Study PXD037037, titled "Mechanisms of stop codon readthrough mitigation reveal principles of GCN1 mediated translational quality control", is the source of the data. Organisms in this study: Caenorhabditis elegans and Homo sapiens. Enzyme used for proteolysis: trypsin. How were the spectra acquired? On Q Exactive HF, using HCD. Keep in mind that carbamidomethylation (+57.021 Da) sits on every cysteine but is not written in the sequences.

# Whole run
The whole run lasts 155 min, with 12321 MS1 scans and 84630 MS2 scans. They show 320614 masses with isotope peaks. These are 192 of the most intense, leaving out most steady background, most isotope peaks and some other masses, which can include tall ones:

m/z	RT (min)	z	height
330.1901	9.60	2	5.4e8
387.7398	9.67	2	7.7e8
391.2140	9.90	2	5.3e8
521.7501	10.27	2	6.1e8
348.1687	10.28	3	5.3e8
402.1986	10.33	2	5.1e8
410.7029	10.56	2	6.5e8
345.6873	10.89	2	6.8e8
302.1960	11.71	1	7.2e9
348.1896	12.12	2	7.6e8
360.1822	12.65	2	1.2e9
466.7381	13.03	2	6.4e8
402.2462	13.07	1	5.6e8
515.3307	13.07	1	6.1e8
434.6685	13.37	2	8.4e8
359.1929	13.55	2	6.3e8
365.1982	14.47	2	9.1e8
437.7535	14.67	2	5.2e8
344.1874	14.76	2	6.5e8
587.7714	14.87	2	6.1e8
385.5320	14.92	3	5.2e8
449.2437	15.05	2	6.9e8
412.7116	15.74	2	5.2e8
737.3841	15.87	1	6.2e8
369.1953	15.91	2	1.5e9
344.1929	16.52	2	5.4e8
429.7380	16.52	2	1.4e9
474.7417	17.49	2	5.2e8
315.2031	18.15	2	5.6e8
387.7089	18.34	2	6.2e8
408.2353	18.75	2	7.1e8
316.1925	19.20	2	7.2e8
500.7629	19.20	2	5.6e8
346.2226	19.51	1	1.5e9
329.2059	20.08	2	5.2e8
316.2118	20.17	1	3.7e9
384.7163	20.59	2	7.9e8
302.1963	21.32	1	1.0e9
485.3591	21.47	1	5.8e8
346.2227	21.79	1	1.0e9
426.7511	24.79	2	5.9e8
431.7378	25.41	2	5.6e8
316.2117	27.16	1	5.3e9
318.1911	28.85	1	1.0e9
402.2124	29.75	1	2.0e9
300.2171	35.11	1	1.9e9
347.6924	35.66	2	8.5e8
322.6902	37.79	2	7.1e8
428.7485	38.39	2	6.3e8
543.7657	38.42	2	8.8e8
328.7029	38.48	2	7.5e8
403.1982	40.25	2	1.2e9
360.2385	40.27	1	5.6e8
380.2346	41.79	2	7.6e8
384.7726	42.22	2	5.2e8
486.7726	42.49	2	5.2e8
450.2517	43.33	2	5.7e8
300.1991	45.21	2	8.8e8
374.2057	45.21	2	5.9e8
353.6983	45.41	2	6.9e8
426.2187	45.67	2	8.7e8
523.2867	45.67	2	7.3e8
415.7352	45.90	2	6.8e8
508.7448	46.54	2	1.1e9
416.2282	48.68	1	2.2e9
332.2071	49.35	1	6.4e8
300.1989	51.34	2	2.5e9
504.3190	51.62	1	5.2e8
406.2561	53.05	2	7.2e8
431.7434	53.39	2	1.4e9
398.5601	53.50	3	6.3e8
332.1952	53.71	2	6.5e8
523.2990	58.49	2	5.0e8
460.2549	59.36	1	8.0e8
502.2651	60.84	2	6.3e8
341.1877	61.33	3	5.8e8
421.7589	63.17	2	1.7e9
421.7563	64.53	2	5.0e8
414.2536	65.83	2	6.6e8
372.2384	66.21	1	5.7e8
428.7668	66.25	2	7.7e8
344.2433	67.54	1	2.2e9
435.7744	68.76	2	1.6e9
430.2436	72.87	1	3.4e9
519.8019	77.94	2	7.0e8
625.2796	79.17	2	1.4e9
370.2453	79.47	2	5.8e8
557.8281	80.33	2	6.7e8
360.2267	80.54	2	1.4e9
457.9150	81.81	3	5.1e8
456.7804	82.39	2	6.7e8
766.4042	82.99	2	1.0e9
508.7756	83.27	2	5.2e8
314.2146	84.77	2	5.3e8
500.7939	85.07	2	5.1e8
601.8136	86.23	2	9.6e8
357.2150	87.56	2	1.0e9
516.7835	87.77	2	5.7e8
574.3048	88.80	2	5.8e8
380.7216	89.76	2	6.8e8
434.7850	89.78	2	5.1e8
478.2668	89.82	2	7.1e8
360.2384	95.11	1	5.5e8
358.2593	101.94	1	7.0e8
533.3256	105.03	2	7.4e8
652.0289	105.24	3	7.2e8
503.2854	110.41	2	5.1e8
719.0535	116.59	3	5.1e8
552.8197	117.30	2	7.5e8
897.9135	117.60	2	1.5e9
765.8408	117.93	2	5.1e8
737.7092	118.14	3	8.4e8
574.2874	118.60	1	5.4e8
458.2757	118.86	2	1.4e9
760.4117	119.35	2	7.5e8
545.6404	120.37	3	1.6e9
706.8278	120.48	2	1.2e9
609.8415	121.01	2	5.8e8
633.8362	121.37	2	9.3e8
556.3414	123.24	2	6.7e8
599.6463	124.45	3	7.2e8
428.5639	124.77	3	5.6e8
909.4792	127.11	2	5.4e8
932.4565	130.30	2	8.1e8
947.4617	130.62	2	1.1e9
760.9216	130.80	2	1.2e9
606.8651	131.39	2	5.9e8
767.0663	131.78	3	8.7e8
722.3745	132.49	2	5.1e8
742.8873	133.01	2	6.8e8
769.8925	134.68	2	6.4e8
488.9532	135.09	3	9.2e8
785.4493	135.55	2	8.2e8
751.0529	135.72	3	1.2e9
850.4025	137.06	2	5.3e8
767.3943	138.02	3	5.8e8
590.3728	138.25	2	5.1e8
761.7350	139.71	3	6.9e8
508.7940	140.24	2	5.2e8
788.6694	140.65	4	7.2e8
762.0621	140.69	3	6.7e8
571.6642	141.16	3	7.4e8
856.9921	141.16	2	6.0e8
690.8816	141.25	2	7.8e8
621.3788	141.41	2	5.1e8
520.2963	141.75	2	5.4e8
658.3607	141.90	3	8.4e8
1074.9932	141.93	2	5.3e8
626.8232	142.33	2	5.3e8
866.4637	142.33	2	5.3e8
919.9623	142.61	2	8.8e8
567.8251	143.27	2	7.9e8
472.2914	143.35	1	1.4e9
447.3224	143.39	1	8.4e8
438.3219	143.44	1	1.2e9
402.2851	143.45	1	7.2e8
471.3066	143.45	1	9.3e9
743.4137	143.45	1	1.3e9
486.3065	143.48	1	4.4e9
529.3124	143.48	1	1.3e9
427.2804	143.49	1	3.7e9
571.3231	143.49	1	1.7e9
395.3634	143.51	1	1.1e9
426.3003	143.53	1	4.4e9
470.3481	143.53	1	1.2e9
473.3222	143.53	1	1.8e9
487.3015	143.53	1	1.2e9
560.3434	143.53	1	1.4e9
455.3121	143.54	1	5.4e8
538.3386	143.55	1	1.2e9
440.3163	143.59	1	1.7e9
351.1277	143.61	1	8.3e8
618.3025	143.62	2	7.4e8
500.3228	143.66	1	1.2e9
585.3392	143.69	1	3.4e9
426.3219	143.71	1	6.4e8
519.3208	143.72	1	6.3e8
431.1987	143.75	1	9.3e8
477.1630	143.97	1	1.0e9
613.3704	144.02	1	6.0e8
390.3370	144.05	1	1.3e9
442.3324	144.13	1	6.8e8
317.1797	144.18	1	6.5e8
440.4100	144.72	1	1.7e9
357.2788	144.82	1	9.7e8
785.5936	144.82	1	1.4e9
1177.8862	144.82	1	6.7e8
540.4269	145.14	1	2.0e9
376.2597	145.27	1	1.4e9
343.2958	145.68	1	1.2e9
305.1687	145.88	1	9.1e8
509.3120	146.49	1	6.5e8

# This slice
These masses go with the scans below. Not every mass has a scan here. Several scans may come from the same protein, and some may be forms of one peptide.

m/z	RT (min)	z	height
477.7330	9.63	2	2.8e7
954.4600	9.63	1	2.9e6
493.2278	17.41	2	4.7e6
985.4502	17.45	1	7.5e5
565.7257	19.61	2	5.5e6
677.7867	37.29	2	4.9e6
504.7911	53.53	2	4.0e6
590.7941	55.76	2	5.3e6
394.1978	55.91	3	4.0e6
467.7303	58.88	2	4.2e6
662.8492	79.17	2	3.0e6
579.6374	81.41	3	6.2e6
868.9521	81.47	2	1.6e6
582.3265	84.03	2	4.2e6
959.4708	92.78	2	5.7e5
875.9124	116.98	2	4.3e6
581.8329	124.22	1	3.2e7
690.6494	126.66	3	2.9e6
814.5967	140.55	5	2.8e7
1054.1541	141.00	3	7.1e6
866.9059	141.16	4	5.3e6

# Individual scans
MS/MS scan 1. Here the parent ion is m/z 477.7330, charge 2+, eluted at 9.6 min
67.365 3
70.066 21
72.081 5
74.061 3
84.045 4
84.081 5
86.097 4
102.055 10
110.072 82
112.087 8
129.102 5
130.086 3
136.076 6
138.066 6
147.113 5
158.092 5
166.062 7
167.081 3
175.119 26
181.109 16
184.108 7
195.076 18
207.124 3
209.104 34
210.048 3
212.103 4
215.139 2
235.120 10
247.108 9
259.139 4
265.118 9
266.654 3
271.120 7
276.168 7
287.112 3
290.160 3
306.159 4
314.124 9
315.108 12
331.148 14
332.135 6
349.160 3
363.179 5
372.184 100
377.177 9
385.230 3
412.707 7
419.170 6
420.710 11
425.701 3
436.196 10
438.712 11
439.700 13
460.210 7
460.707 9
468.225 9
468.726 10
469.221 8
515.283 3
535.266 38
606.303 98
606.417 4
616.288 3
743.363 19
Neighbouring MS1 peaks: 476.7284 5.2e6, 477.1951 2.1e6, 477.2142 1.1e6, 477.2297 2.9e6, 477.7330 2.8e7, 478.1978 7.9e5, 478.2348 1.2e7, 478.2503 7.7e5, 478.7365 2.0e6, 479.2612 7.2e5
Rank 1: NPHAVCTR
Reliability: 99%
Other candidates: none found
From: Saposin B-type domain-containing protein (spp-10, Q18276)
Assignments: 175.119 -> y(1), 276.168 -> y(2), 436.196 -> y(3), 535.266 -> y(4), 606.303 -> y(5), 743.363 -> y(6), 372.184 -> y(6)++, 420.710 -> y(7)++, 212.103 -> b(2), 349.160 -> b(3), 158.092 -> y(1)-NH3, 259.139 -> y(2)-NH3, 419.170 -> y(3)-NH3, 363.179 -> y(6)-H2O++, 195.076 -> b(2)-NH3, 331.148 -> b(3)-H2O, 332.135 -> b(3)-NH3, 184.108 -> a(2), 468.726 -> precursor-H2O++, 469.221 -> precursor-NH3++, 181.109 -> internal HA-CO, 207.124 -> internal PH-CO, 209.104 -> internal HA, 235.120 -> internal PH, 306.159 -> internal PHA, 70.066 -> imm. P, 72.081 -> imm. V, 74.061 -> imm. T, 110.072 -> imm. H, 112.087 -> imm. R-NH3

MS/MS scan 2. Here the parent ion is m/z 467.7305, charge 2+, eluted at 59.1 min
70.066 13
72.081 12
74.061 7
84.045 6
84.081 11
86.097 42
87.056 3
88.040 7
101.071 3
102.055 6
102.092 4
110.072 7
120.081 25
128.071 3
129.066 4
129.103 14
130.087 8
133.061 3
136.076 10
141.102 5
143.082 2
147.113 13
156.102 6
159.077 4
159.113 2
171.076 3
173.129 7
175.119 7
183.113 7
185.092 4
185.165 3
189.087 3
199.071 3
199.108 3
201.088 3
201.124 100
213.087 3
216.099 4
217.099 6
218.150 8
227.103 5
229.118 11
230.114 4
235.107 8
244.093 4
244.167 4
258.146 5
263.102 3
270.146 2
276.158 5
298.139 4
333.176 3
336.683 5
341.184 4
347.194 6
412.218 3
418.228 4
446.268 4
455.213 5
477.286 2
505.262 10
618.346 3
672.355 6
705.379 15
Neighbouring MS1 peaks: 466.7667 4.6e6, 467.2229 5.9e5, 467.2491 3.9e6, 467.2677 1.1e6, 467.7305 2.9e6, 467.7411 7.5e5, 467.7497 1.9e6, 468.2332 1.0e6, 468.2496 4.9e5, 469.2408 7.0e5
Rank 1: FDPELDAK
Reliability: 95%
Other candidates: none found
From: Cysteine and histidine-rich domain-containing protein 1 (chp-1, G5EEI8)
Assignments: 147.113 -> y(1), 218.150 -> y(2), 333.176 -> y(3), 672.355 -> y(6), 336.683 -> y(6)++, 263.102 -> b(2), 129.103 -> y(1)-H2O, 130.087 -> y(1)-NH3, 201.124 -> y(2)-NH3, 235.107 -> a(2), 185.092 -> internal DP-CO, 199.108 -> internal PE-CO, 213.087 -> internal DP, 227.103 -> internal PE, 229.118 -> internal LD, 455.213 -> internal DPEL, 70.066 -> imm. P, 84.045 -> imm. E-H2O, 84.081 -> imm. K-NH3, 86.097 -> imm. L/I, 88.040 -> imm. D, 102.055 -> imm. E, 120.081 -> imm. F

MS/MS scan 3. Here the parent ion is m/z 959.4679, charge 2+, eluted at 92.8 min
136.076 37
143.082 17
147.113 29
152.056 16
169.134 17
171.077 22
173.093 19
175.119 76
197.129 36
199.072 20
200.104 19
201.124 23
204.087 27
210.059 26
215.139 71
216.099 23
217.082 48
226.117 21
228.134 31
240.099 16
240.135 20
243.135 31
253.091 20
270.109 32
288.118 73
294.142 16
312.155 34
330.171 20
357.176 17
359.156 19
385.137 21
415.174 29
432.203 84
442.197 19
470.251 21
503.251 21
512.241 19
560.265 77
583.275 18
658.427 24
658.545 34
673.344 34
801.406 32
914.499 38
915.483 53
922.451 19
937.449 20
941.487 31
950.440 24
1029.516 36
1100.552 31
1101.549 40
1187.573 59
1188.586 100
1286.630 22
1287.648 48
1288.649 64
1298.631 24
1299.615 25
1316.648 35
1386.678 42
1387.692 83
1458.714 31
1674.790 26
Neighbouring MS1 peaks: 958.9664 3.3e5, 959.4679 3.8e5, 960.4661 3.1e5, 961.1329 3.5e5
Rank 1: EISEAAQSADIQIGAPCR at M+2
Reliability: 99%
Other candidates: none found
From: Cysteine and histidine-rich domain-containing protein 1 (chp-1, G5EEI8)
Assignments: 175.119 -> y(1), 432.203 -> y(3), 560.265 -> y(5), 673.344 -> y(6), 801.406 -> y(7), 914.499 -> y(8), 1029.516 -> y(9), 1100.552 -> y(10), 1187.573 -> y(11), 1386.678 -> y(13), 243.135 -> b(2), 330.171 -> b(3), 415.174 -> y(3)-NH3, 1298.631 -> y(12)-NH3, 312.155 -> b(3)-H2O, 512.241 -> b(5)-H2O, 583.275 -> b(6)-H2O, 215.139 -> a(2), 226.117 -> internal GAP, 270.109 -> internal SEA-H2O, 288.118 -> internal SEA, 357.176 -> internal DIQ, 359.156 -> internal SEAA, 1101.549 -> y(10) 13C, 1188.586 -> y(11) 13C, 1387.692 -> y(13) 13C

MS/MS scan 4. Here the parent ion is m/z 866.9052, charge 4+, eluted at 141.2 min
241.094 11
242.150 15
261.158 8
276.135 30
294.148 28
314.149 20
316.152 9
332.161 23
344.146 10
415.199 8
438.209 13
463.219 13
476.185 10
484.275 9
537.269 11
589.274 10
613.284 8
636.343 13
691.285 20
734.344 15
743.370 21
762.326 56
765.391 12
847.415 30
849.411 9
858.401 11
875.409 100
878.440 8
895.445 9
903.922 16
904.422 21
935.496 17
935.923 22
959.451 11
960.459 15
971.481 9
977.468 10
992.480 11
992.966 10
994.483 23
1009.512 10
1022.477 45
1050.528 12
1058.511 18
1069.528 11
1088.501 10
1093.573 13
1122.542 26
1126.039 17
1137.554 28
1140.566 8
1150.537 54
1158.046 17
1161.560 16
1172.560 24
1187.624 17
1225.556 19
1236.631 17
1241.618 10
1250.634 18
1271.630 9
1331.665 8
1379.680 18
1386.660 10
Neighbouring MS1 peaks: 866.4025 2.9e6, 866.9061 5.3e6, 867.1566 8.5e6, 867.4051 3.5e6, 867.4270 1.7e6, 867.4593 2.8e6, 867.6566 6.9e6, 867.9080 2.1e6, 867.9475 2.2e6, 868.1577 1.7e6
Rank 1: unknown

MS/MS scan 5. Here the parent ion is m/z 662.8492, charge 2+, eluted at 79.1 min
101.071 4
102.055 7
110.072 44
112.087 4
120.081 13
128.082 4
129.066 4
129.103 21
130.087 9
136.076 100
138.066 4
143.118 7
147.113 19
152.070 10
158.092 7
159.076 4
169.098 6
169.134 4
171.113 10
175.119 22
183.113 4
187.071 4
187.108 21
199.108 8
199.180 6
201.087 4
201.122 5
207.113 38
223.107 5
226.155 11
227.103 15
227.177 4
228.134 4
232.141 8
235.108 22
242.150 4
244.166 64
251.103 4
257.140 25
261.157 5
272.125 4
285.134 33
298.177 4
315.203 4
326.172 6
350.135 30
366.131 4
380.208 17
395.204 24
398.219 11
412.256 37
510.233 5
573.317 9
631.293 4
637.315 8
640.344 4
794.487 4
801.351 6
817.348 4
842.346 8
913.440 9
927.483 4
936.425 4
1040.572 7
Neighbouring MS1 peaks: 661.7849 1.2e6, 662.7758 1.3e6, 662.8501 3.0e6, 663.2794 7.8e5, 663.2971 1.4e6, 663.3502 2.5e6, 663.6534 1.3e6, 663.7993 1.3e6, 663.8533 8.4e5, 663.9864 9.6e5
Rank 1: HFLLESADPAPK
Reliability: 99%
Other candidates: none found
From: Dot/Icm T4SS effector (CELE_R05H10.3, G5EDL4)
Assignments: 147.113 -> y(1), 244.166 -> y(2), 315.203 -> y(3), 412.256 -> y(4), 927.483 -> y(9), 1040.572 -> y(10), 285.134 -> b(2), 398.219 -> b(3), 640.344 -> b(5), 913.440 -> b(8), 129.103 -> y(1)-H2O, 130.087 -> y(1)-NH3, 226.155 -> y(2)-H2O, 298.177 -> y(3)-NH3, 380.208 -> b(3)-H2O, 257.140 -> a(2), 102.055 -> imm. E, 110.072 -> imm. H, 120.081 -> imm. F

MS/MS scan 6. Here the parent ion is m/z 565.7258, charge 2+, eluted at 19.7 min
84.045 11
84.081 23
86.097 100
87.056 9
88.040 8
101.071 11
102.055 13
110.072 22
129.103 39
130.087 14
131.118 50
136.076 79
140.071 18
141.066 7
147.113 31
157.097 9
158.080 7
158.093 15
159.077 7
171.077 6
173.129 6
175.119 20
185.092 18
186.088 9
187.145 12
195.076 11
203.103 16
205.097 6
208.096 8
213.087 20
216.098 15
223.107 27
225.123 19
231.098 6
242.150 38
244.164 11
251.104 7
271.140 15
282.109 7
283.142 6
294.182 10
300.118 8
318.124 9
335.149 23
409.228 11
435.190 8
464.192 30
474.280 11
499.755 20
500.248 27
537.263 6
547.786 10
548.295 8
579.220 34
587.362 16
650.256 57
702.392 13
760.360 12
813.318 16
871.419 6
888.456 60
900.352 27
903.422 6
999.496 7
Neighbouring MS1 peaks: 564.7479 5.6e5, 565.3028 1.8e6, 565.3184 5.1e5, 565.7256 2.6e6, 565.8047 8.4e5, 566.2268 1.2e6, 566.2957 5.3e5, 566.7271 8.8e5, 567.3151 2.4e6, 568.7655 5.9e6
Rank 1: ETSYADECR
Reliability: 99%
Other candidates: none found
From: Saposin B-type domain-containing protein (spp-10, Q18276)
Assignments: 175.119 -> y(1), 335.149 -> y(2), 464.192 -> y(3), 579.220 -> y(4), 650.256 -> y(5), 813.318 -> y(6), 900.352 -> y(7), 231.098 -> b(2), 158.093 -> y(1)-NH3, 213.087 -> b(2)-H2O, 300.118 -> b(3)-H2O, 102.055 -> a(1), 203.103 -> a(2), 84.045 -> imm. E-H2O, 88.040 -> imm. D, 136.076 -> imm. Y

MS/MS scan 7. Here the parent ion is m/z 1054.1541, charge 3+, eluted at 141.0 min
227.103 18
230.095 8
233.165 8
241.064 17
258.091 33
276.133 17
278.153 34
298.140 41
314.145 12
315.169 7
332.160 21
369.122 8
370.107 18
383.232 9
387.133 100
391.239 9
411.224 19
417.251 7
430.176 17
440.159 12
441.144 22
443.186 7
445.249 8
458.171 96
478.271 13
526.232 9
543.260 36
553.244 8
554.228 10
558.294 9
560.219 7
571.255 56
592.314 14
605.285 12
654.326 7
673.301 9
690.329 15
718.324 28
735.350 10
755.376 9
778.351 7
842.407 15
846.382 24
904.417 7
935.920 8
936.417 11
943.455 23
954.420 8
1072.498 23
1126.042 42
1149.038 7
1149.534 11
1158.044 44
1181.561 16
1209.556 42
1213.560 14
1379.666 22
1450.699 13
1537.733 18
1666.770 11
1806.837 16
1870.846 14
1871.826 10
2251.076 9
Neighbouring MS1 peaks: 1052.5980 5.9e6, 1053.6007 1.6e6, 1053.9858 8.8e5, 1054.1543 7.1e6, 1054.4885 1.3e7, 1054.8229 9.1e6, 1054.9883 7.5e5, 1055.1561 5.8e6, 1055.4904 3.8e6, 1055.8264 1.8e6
Rank 1: CPEALFQPSFLGM(ox)ESAGIHETSYNSIMK
Reliability: 99%
Other candidates: none found
From: Actin-4 (act-4, P10986) (or a close relative)
Assignments: 278.153 -> y(2), 391.239 -> y(3), 478.271 -> y(4), 592.314 -> y(5), 755.376 -> y(6), 842.407 -> y(7), 943.455 -> y(8), 1072.498 -> y(9), 1209.556 -> y(10), 605.285 -> y(10)++, 1379.666 -> y(12), 690.329 -> y(12)++, 1450.699 -> y(13), 1537.733 -> y(14), 1666.770 -> y(15), 1870.846 -> y(17), 935.920 -> y(17)++, 1158.044 -> y(21)++, 258.091 -> b(2), 387.133 -> b(3), 458.171 -> b(4), 571.255 -> b(5), 718.324 -> b(6), 846.382 -> b(7), 1806.837 -> y(17)-CH4SO, 2251.076 -> y(21)-CH4SO, 1126.042 -> y(21)-CH4SO++, 1149.038 -> y(21)-H2O++, 1149.534 -> y(21)-NH3++, 1213.560 -> y(22)-NH3++, 369.122 -> b(3)-H2O, 440.159 -> b(4)-H2O, 553.244 -> b(5)-H2O, 230.095 -> a(2), 430.176 -> a(4), 543.260 -> a(5), 227.103 -> internal PE, 276.133 -> internal FQ, 298.140 -> internal PEA, 315.169 -> internal NSI, 332.160 -> internal PSF, 411.224 -> internal PEAL, 558.294 -> internal PEALF, 936.417 -> y(17)++ 13C

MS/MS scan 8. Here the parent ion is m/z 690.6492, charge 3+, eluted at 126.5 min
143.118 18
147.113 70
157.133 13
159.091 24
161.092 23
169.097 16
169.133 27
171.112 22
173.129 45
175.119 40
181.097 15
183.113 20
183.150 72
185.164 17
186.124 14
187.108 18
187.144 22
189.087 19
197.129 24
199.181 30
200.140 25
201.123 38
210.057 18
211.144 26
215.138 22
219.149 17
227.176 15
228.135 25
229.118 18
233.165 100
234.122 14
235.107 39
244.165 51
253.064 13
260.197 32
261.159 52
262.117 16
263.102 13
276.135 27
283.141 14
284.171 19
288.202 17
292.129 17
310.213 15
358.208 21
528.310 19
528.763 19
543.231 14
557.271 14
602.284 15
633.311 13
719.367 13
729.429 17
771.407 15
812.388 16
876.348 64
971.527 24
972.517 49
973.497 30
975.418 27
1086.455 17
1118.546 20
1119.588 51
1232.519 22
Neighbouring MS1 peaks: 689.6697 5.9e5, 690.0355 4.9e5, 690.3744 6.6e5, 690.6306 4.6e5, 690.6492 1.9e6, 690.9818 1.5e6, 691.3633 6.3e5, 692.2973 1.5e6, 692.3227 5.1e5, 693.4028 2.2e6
Rank 1: no peptide assigned

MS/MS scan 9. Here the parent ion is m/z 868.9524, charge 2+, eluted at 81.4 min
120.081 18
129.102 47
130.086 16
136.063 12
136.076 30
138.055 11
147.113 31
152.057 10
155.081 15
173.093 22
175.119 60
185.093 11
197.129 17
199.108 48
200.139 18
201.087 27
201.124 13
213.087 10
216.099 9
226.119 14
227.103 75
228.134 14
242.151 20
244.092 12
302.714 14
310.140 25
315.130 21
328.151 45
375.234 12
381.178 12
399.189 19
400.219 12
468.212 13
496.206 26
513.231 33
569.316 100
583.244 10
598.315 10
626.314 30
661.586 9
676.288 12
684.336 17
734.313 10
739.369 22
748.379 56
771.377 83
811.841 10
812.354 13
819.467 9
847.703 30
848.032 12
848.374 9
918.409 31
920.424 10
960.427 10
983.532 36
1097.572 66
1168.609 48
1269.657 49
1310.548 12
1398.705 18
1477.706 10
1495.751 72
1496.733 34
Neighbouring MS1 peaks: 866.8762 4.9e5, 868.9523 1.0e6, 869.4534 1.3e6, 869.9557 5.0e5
Rank 1: GALPETANIVSDGHTVR
Reliability: 99%
Other candidates: none found
From: Cysteine and histidine-rich domain-containing protein 1 (chp-1, G5EEI8)
Assignments: 175.119 -> y(1), 375.234 -> y(3), 569.316 -> y(5), 684.336 -> y(6), 771.377 -> y(7), 983.532 -> y(9), 1097.572 -> y(10), 1168.609 -> y(11), 1269.657 -> y(12), 1398.705 -> y(13), 1495.751 -> y(14), 748.379 -> y(14)++, 242.151 -> b(3), 739.369 -> y(14)-H2O++, 155.081 -> internal TA-H2O, 173.093 -> internal TA, 199.108 -> internal PE-CO, 200.139 -> internal NI-CO, 201.124 -> internal TV, 227.103 -> internal PE, 228.134 -> internal NI, 310.140 -> internal PET-H2O, 328.151 -> internal PET, 399.189 -> internal PETA, 400.219 -> internal TANI, 513.231 -> internal PETAN, 626.314 -> internal PETANI

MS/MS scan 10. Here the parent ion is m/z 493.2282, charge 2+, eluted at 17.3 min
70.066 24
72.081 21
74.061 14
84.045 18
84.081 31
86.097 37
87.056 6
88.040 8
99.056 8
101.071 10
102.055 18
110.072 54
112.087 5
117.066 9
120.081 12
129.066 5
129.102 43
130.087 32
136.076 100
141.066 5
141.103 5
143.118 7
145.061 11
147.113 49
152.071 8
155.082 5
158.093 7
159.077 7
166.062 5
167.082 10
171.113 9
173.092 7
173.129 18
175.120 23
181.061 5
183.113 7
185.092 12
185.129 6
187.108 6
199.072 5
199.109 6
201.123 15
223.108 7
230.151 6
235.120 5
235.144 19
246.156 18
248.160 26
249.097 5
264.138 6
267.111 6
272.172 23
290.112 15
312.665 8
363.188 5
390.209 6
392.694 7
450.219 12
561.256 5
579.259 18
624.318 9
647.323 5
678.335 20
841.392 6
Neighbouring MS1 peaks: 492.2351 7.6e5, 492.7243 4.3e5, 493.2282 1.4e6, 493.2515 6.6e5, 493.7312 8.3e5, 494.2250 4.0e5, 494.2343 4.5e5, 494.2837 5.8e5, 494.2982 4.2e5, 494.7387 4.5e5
Rank 1: GSYVESDTK
Reliability: 99%
Other candidates: none found
From: Cleft lip and palate transmembrane protein 1 homolog (C36B7.6, Q966P8)
Assignments: 147.113 -> y(1), 248.160 -> y(2), 363.188 -> y(3), 450.219 -> y(4), 579.259 -> y(5), 678.335 -> y(6), 841.392 -> y(7), 145.061 -> b(2), 129.102 -> y(1)-H2O, 130.087 -> y(1)-NH3, 230.151 -> y(2)-H2O, 561.256 -> y(5)-H2O, 290.112 -> b(3)-H2O, 117.066 -> a(2), 72.081 -> imm. V, 74.061 -> imm. T, 84.045 -> imm. E-H2O, 84.081 -> imm. K-NH3, 88.040 -> imm. D, 102.055 -> imm. E, 136.076 -> imm. Y

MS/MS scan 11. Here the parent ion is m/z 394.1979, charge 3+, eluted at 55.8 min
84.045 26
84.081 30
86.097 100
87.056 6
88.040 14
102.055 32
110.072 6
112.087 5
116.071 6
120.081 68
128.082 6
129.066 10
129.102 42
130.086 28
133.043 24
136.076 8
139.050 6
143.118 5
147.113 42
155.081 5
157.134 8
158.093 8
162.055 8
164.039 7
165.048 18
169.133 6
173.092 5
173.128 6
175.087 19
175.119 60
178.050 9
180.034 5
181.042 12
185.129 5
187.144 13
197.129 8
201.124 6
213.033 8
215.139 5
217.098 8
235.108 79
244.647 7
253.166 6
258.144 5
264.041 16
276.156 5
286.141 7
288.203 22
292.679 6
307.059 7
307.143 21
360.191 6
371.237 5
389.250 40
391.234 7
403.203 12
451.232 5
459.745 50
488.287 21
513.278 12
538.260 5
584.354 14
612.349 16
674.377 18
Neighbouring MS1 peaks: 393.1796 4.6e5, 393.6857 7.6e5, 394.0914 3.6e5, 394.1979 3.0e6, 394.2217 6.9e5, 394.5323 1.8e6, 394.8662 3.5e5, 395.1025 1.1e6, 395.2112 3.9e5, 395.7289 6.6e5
Rank 1: DFLRENVCK
Reliability: 95%
Other candidates: none found
From: Saposin B-type domain-containing protein (spp-10, Q18276)
Assignments: 147.113 -> y(1), 307.143 -> y(2), 403.203 -> y(6)++, 459.745 -> y(7)++, 129.102 -> y(1)-H2O, 130.086 -> y(1)-NH3, 451.232 -> y(7)-NH3++, 88.040 -> a(1), 235.108 -> a(2), 513.278 -> internal LREN, 84.045 -> imm. E-H2O, 84.081 -> imm. K-NH3, 86.097 -> imm. L/I, 87.056 -> imm. N, 102.055 -> imm. E, 112.087 -> imm. R-NH3, 120.081 -> imm. F, 133.043 -> imm. C(cam)

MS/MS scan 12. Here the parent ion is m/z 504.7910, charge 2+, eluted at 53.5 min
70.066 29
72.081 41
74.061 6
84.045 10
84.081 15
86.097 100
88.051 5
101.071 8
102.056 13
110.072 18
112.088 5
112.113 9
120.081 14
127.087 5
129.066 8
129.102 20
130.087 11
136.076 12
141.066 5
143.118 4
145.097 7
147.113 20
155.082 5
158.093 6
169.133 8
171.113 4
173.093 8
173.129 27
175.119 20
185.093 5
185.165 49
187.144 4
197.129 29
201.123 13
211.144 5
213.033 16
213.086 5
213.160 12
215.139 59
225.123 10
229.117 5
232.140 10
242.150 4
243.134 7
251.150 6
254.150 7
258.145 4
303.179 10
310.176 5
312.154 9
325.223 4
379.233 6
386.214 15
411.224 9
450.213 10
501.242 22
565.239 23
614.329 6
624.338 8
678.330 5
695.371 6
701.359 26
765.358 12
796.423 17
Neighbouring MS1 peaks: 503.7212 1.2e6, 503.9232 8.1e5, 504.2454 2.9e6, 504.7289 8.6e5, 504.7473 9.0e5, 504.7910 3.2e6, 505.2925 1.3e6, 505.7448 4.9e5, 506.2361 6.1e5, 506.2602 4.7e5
Rank 1: VITAGGVTYK
Reliability: 99%
Other candidates: none found
From: Protein espinas (lim-9, A0A0K3AQM0)
Assignments: 147.113 -> y(1), 310.176 -> y(2), 411.224 -> y(3), 624.338 -> y(6), 695.371 -> y(7), 796.423 -> y(8), 213.160 -> b(2), 129.102 -> y(1)-H2O, 130.087 -> y(1)-NH3, 185.165 -> a(2), 258.145 -> internal GVT, 72.081 -> imm. V, 74.061 -> imm. T, 84.081 -> imm. K-NH3, 86.097 -> imm. L/I, 136.076 -> imm. Y

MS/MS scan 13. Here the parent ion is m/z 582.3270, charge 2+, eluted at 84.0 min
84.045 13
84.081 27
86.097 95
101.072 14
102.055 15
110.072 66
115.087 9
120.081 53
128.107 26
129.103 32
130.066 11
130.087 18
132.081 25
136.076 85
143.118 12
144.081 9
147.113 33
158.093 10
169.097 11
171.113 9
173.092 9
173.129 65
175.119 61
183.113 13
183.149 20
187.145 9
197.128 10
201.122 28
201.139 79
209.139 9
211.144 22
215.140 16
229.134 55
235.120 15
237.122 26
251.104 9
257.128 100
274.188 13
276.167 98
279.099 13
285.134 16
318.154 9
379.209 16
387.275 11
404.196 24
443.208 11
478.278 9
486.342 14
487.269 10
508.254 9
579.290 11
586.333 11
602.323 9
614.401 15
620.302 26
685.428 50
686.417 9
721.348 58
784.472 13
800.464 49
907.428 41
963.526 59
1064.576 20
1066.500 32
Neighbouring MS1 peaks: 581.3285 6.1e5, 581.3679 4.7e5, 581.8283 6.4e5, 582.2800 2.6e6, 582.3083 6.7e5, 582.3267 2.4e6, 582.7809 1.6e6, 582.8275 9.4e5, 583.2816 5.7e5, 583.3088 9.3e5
Rank 1: VTYDAQVLVR
Reliability: 99%
Other candidates: none found
From: Tnp_DDE_dom domain-containing protein (CELE_F26E4.2, O18686)
Assignments: 175.119 -> y(1), 274.188 -> y(2), 387.275 -> y(3), 486.342 -> y(4), 614.401 -> y(5), 685.428 -> y(6), 800.464 -> y(7), 963.526 -> y(8), 1064.576 -> y(9), 201.122 -> b(2), 158.093 -> y(1)-NH3, 183.113 -> b(2)-H2O, 173.129 -> a(2), 84.045 -> imm. Q-NH3, 86.097 -> imm. L/I, 101.072 -> imm. Q, 136.076 -> imm. Y

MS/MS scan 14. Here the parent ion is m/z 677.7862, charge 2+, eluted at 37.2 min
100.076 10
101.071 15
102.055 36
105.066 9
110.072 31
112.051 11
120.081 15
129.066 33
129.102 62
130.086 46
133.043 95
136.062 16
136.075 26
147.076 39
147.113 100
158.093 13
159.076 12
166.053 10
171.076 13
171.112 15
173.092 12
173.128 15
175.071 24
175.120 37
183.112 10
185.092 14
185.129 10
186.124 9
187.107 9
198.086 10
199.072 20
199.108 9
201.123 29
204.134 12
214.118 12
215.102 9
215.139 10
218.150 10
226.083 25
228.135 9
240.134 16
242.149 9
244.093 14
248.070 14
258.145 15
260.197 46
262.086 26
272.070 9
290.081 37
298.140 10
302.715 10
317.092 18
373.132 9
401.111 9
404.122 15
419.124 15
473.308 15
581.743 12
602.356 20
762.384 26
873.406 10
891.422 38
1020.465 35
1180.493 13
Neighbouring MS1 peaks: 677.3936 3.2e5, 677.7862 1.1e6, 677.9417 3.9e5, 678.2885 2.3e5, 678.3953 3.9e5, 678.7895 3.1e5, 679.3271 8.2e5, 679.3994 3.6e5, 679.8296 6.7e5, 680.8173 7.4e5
Rank 1: SSCEECENVIK
Reliability: 99%
Other candidates: none found
From: Saposin B-type domain-containing protein (spp-10, Q18276)
Assignments: 147.113 -> y(1), 260.197 -> y(2), 473.308 -> y(4), 602.356 -> y(5), 762.384 -> y(6), 891.422 -> y(7), 1020.465 -> y(8), 1180.493 -> y(9), 175.071 -> b(2), 129.102 -> y(1)-H2O, 130.086 -> y(1)-NH3, 873.406 -> y(7)-H2O, 581.743 -> y(9)-H2O++, 317.092 -> b(3)-H2O, 147.076 -> a(2), 401.111 -> internal CEE-H2O, 404.122 -> internal CEN, 419.124 -> internal CEE, 102.055 -> imm. E, 133.043 -> imm. C(cam)

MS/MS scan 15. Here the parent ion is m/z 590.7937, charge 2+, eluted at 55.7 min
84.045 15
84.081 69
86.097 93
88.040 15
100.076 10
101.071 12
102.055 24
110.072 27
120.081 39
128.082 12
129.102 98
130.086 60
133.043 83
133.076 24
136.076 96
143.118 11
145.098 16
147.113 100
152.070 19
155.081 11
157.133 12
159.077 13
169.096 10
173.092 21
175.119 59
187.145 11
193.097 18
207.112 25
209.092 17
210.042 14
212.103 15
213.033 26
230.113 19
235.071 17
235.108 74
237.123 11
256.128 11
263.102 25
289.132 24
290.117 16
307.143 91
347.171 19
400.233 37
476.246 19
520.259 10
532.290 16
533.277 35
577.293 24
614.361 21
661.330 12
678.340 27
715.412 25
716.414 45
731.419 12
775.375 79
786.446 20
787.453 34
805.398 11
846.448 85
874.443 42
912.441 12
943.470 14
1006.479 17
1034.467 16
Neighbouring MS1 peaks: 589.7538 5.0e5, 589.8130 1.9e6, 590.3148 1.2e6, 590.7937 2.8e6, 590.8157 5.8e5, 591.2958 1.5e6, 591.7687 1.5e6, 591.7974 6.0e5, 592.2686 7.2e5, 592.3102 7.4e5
Rank 1: DFLRENVCK
Reliability: 99%
Other candidates: none found
From: Saposin B-type domain-containing protein (spp-10, Q18276)
Assignments: 147.113 -> y(1), 307.143 -> y(2), 520.259 -> y(4), 805.398 -> y(6), 533.277 -> y(8)++, 263.102 -> b(2), 532.290 -> b(4), 661.330 -> b(5), 775.375 -> b(6), 874.443 -> b(7), 1034.467 -> b(8), 129.102 -> y(1)-H2O, 130.086 -> y(1)-NH3, 289.132 -> y(2)-H2O, 290.117 -> y(2)-NH3, 88.040 -> a(1), 235.108 -> a(2), 846.448 -> a(7), 1006.479 -> a(8), 84.045 -> imm. E-H2O, 84.081 -> imm. K-NH3, 86.097 -> imm. L/I, 102.055 -> imm. E, 120.081 -> imm. F, 133.043 -> imm. C(cam)

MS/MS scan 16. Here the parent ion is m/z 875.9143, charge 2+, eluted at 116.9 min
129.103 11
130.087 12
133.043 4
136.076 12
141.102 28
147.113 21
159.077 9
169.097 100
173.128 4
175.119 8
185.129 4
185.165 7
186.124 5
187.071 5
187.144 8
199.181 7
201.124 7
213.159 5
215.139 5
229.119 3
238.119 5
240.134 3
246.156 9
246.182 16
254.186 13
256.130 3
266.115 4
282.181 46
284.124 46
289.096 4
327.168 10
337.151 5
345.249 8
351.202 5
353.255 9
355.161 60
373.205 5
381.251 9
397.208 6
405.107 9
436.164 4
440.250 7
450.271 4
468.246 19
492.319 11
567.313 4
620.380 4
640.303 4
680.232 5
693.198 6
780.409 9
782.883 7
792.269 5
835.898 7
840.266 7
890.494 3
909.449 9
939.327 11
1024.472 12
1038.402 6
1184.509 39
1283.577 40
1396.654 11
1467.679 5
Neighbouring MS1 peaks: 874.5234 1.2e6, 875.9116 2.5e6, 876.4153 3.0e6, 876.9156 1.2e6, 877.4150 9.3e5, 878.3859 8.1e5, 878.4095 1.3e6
Rank 1: DAPAIVCDECQFVVK
Reliability: 99%
Other candidates: none found
From: Saposin B-type domain-containing protein (spp-10, Q18276)
Assignments: 147.113 -> y(1), 246.182 -> y(2), 345.249 -> y(3), 492.319 -> y(4), 620.380 -> y(5), 780.409 -> y(6), 909.449 -> y(7), 1024.472 -> y(8), 1184.509 -> y(9), 1283.577 -> y(10), 1396.654 -> y(11), 782.883 -> y(13)++, 187.071 -> b(2), 284.124 -> b(3), 355.161 -> b(4), 468.246 -> b(5), 567.313 -> b(6), 129.103 -> y(1)-H2O, 130.087 -> y(1)-NH3, 266.115 -> b(3)-H2O, 337.151 -> b(4)-H2O, 159.077 -> a(2), 256.130 -> a(3), 327.168 -> a(4), 440.250 -> a(5), 141.102 -> internal AP-CO, 169.097 -> internal AP, 185.129 -> internal AI, 185.165 -> internal IV-CO, 213.159 -> internal IV, 240.134 -> internal APA, 282.181 -> internal PAI, 289.096 -> internal CQ, 381.251 -> internal PAIV, 405.107 -> internal CDE, 436.164 -> internal CQF, 133.043 -> imm. C(cam)

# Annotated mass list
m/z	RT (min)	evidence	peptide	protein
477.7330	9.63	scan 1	NPHAVCTR	spp-10
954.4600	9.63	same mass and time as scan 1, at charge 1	NPHAVCTR	spp-10
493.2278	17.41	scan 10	GSYVESDTK	C36B7.6
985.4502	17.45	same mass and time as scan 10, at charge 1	GSYVESDTK	C36B7.6
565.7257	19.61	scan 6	ETSYADECR	spp-10
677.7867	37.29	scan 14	SSCEECENVIK	spp-10
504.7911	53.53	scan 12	VITAGGVTYK	lim-9
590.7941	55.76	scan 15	DFLRENVCK	spp-10
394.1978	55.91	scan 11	DFLRENVCK	spp-10
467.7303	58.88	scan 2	FDPELDAK	chp-1
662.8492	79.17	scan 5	HFLLESADPAPK	Dot/Icm T4SS effector (G5EDL4)
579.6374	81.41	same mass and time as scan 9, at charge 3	GALPETANIVSDGHTVR	chp-1
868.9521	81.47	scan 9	GALPETANIVSDGHTVR	chp-1
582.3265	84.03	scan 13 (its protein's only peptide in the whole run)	VTYDAQVLVR	Tnp_DDE_dom domain-containing protein (O18686) (rests on one peptide)
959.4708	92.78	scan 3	EISEAAQSADIQIGAPCR at M+2	chp-1
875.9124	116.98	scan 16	DAPAIVCDECQFVVK	spp-10
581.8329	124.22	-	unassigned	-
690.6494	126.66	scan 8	unassigned	-
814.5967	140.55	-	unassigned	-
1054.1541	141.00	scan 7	CPEALFQPSFLGM(ox)ESAGIHETSYNSIMK	act-4 (or a close relative)
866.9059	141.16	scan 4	unassigned	-

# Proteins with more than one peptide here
- Scans 1, 6, 11, 14, 15 and 16: 5 peptides of Saposin B-type domain-containing protein (spp-10, Q18276). These scans cover residues 36-46, 71-79, 98-105, 133-147 and 164-172 of its 429 residues.
- Scans 2, 3 and 9: 3 peptides of Cysteine and histidine-rich domain-containing protein 1 (chp-1, G5EEI8). These scans cover residues 136-153, 240-256 and 309-316 of its 321 residues.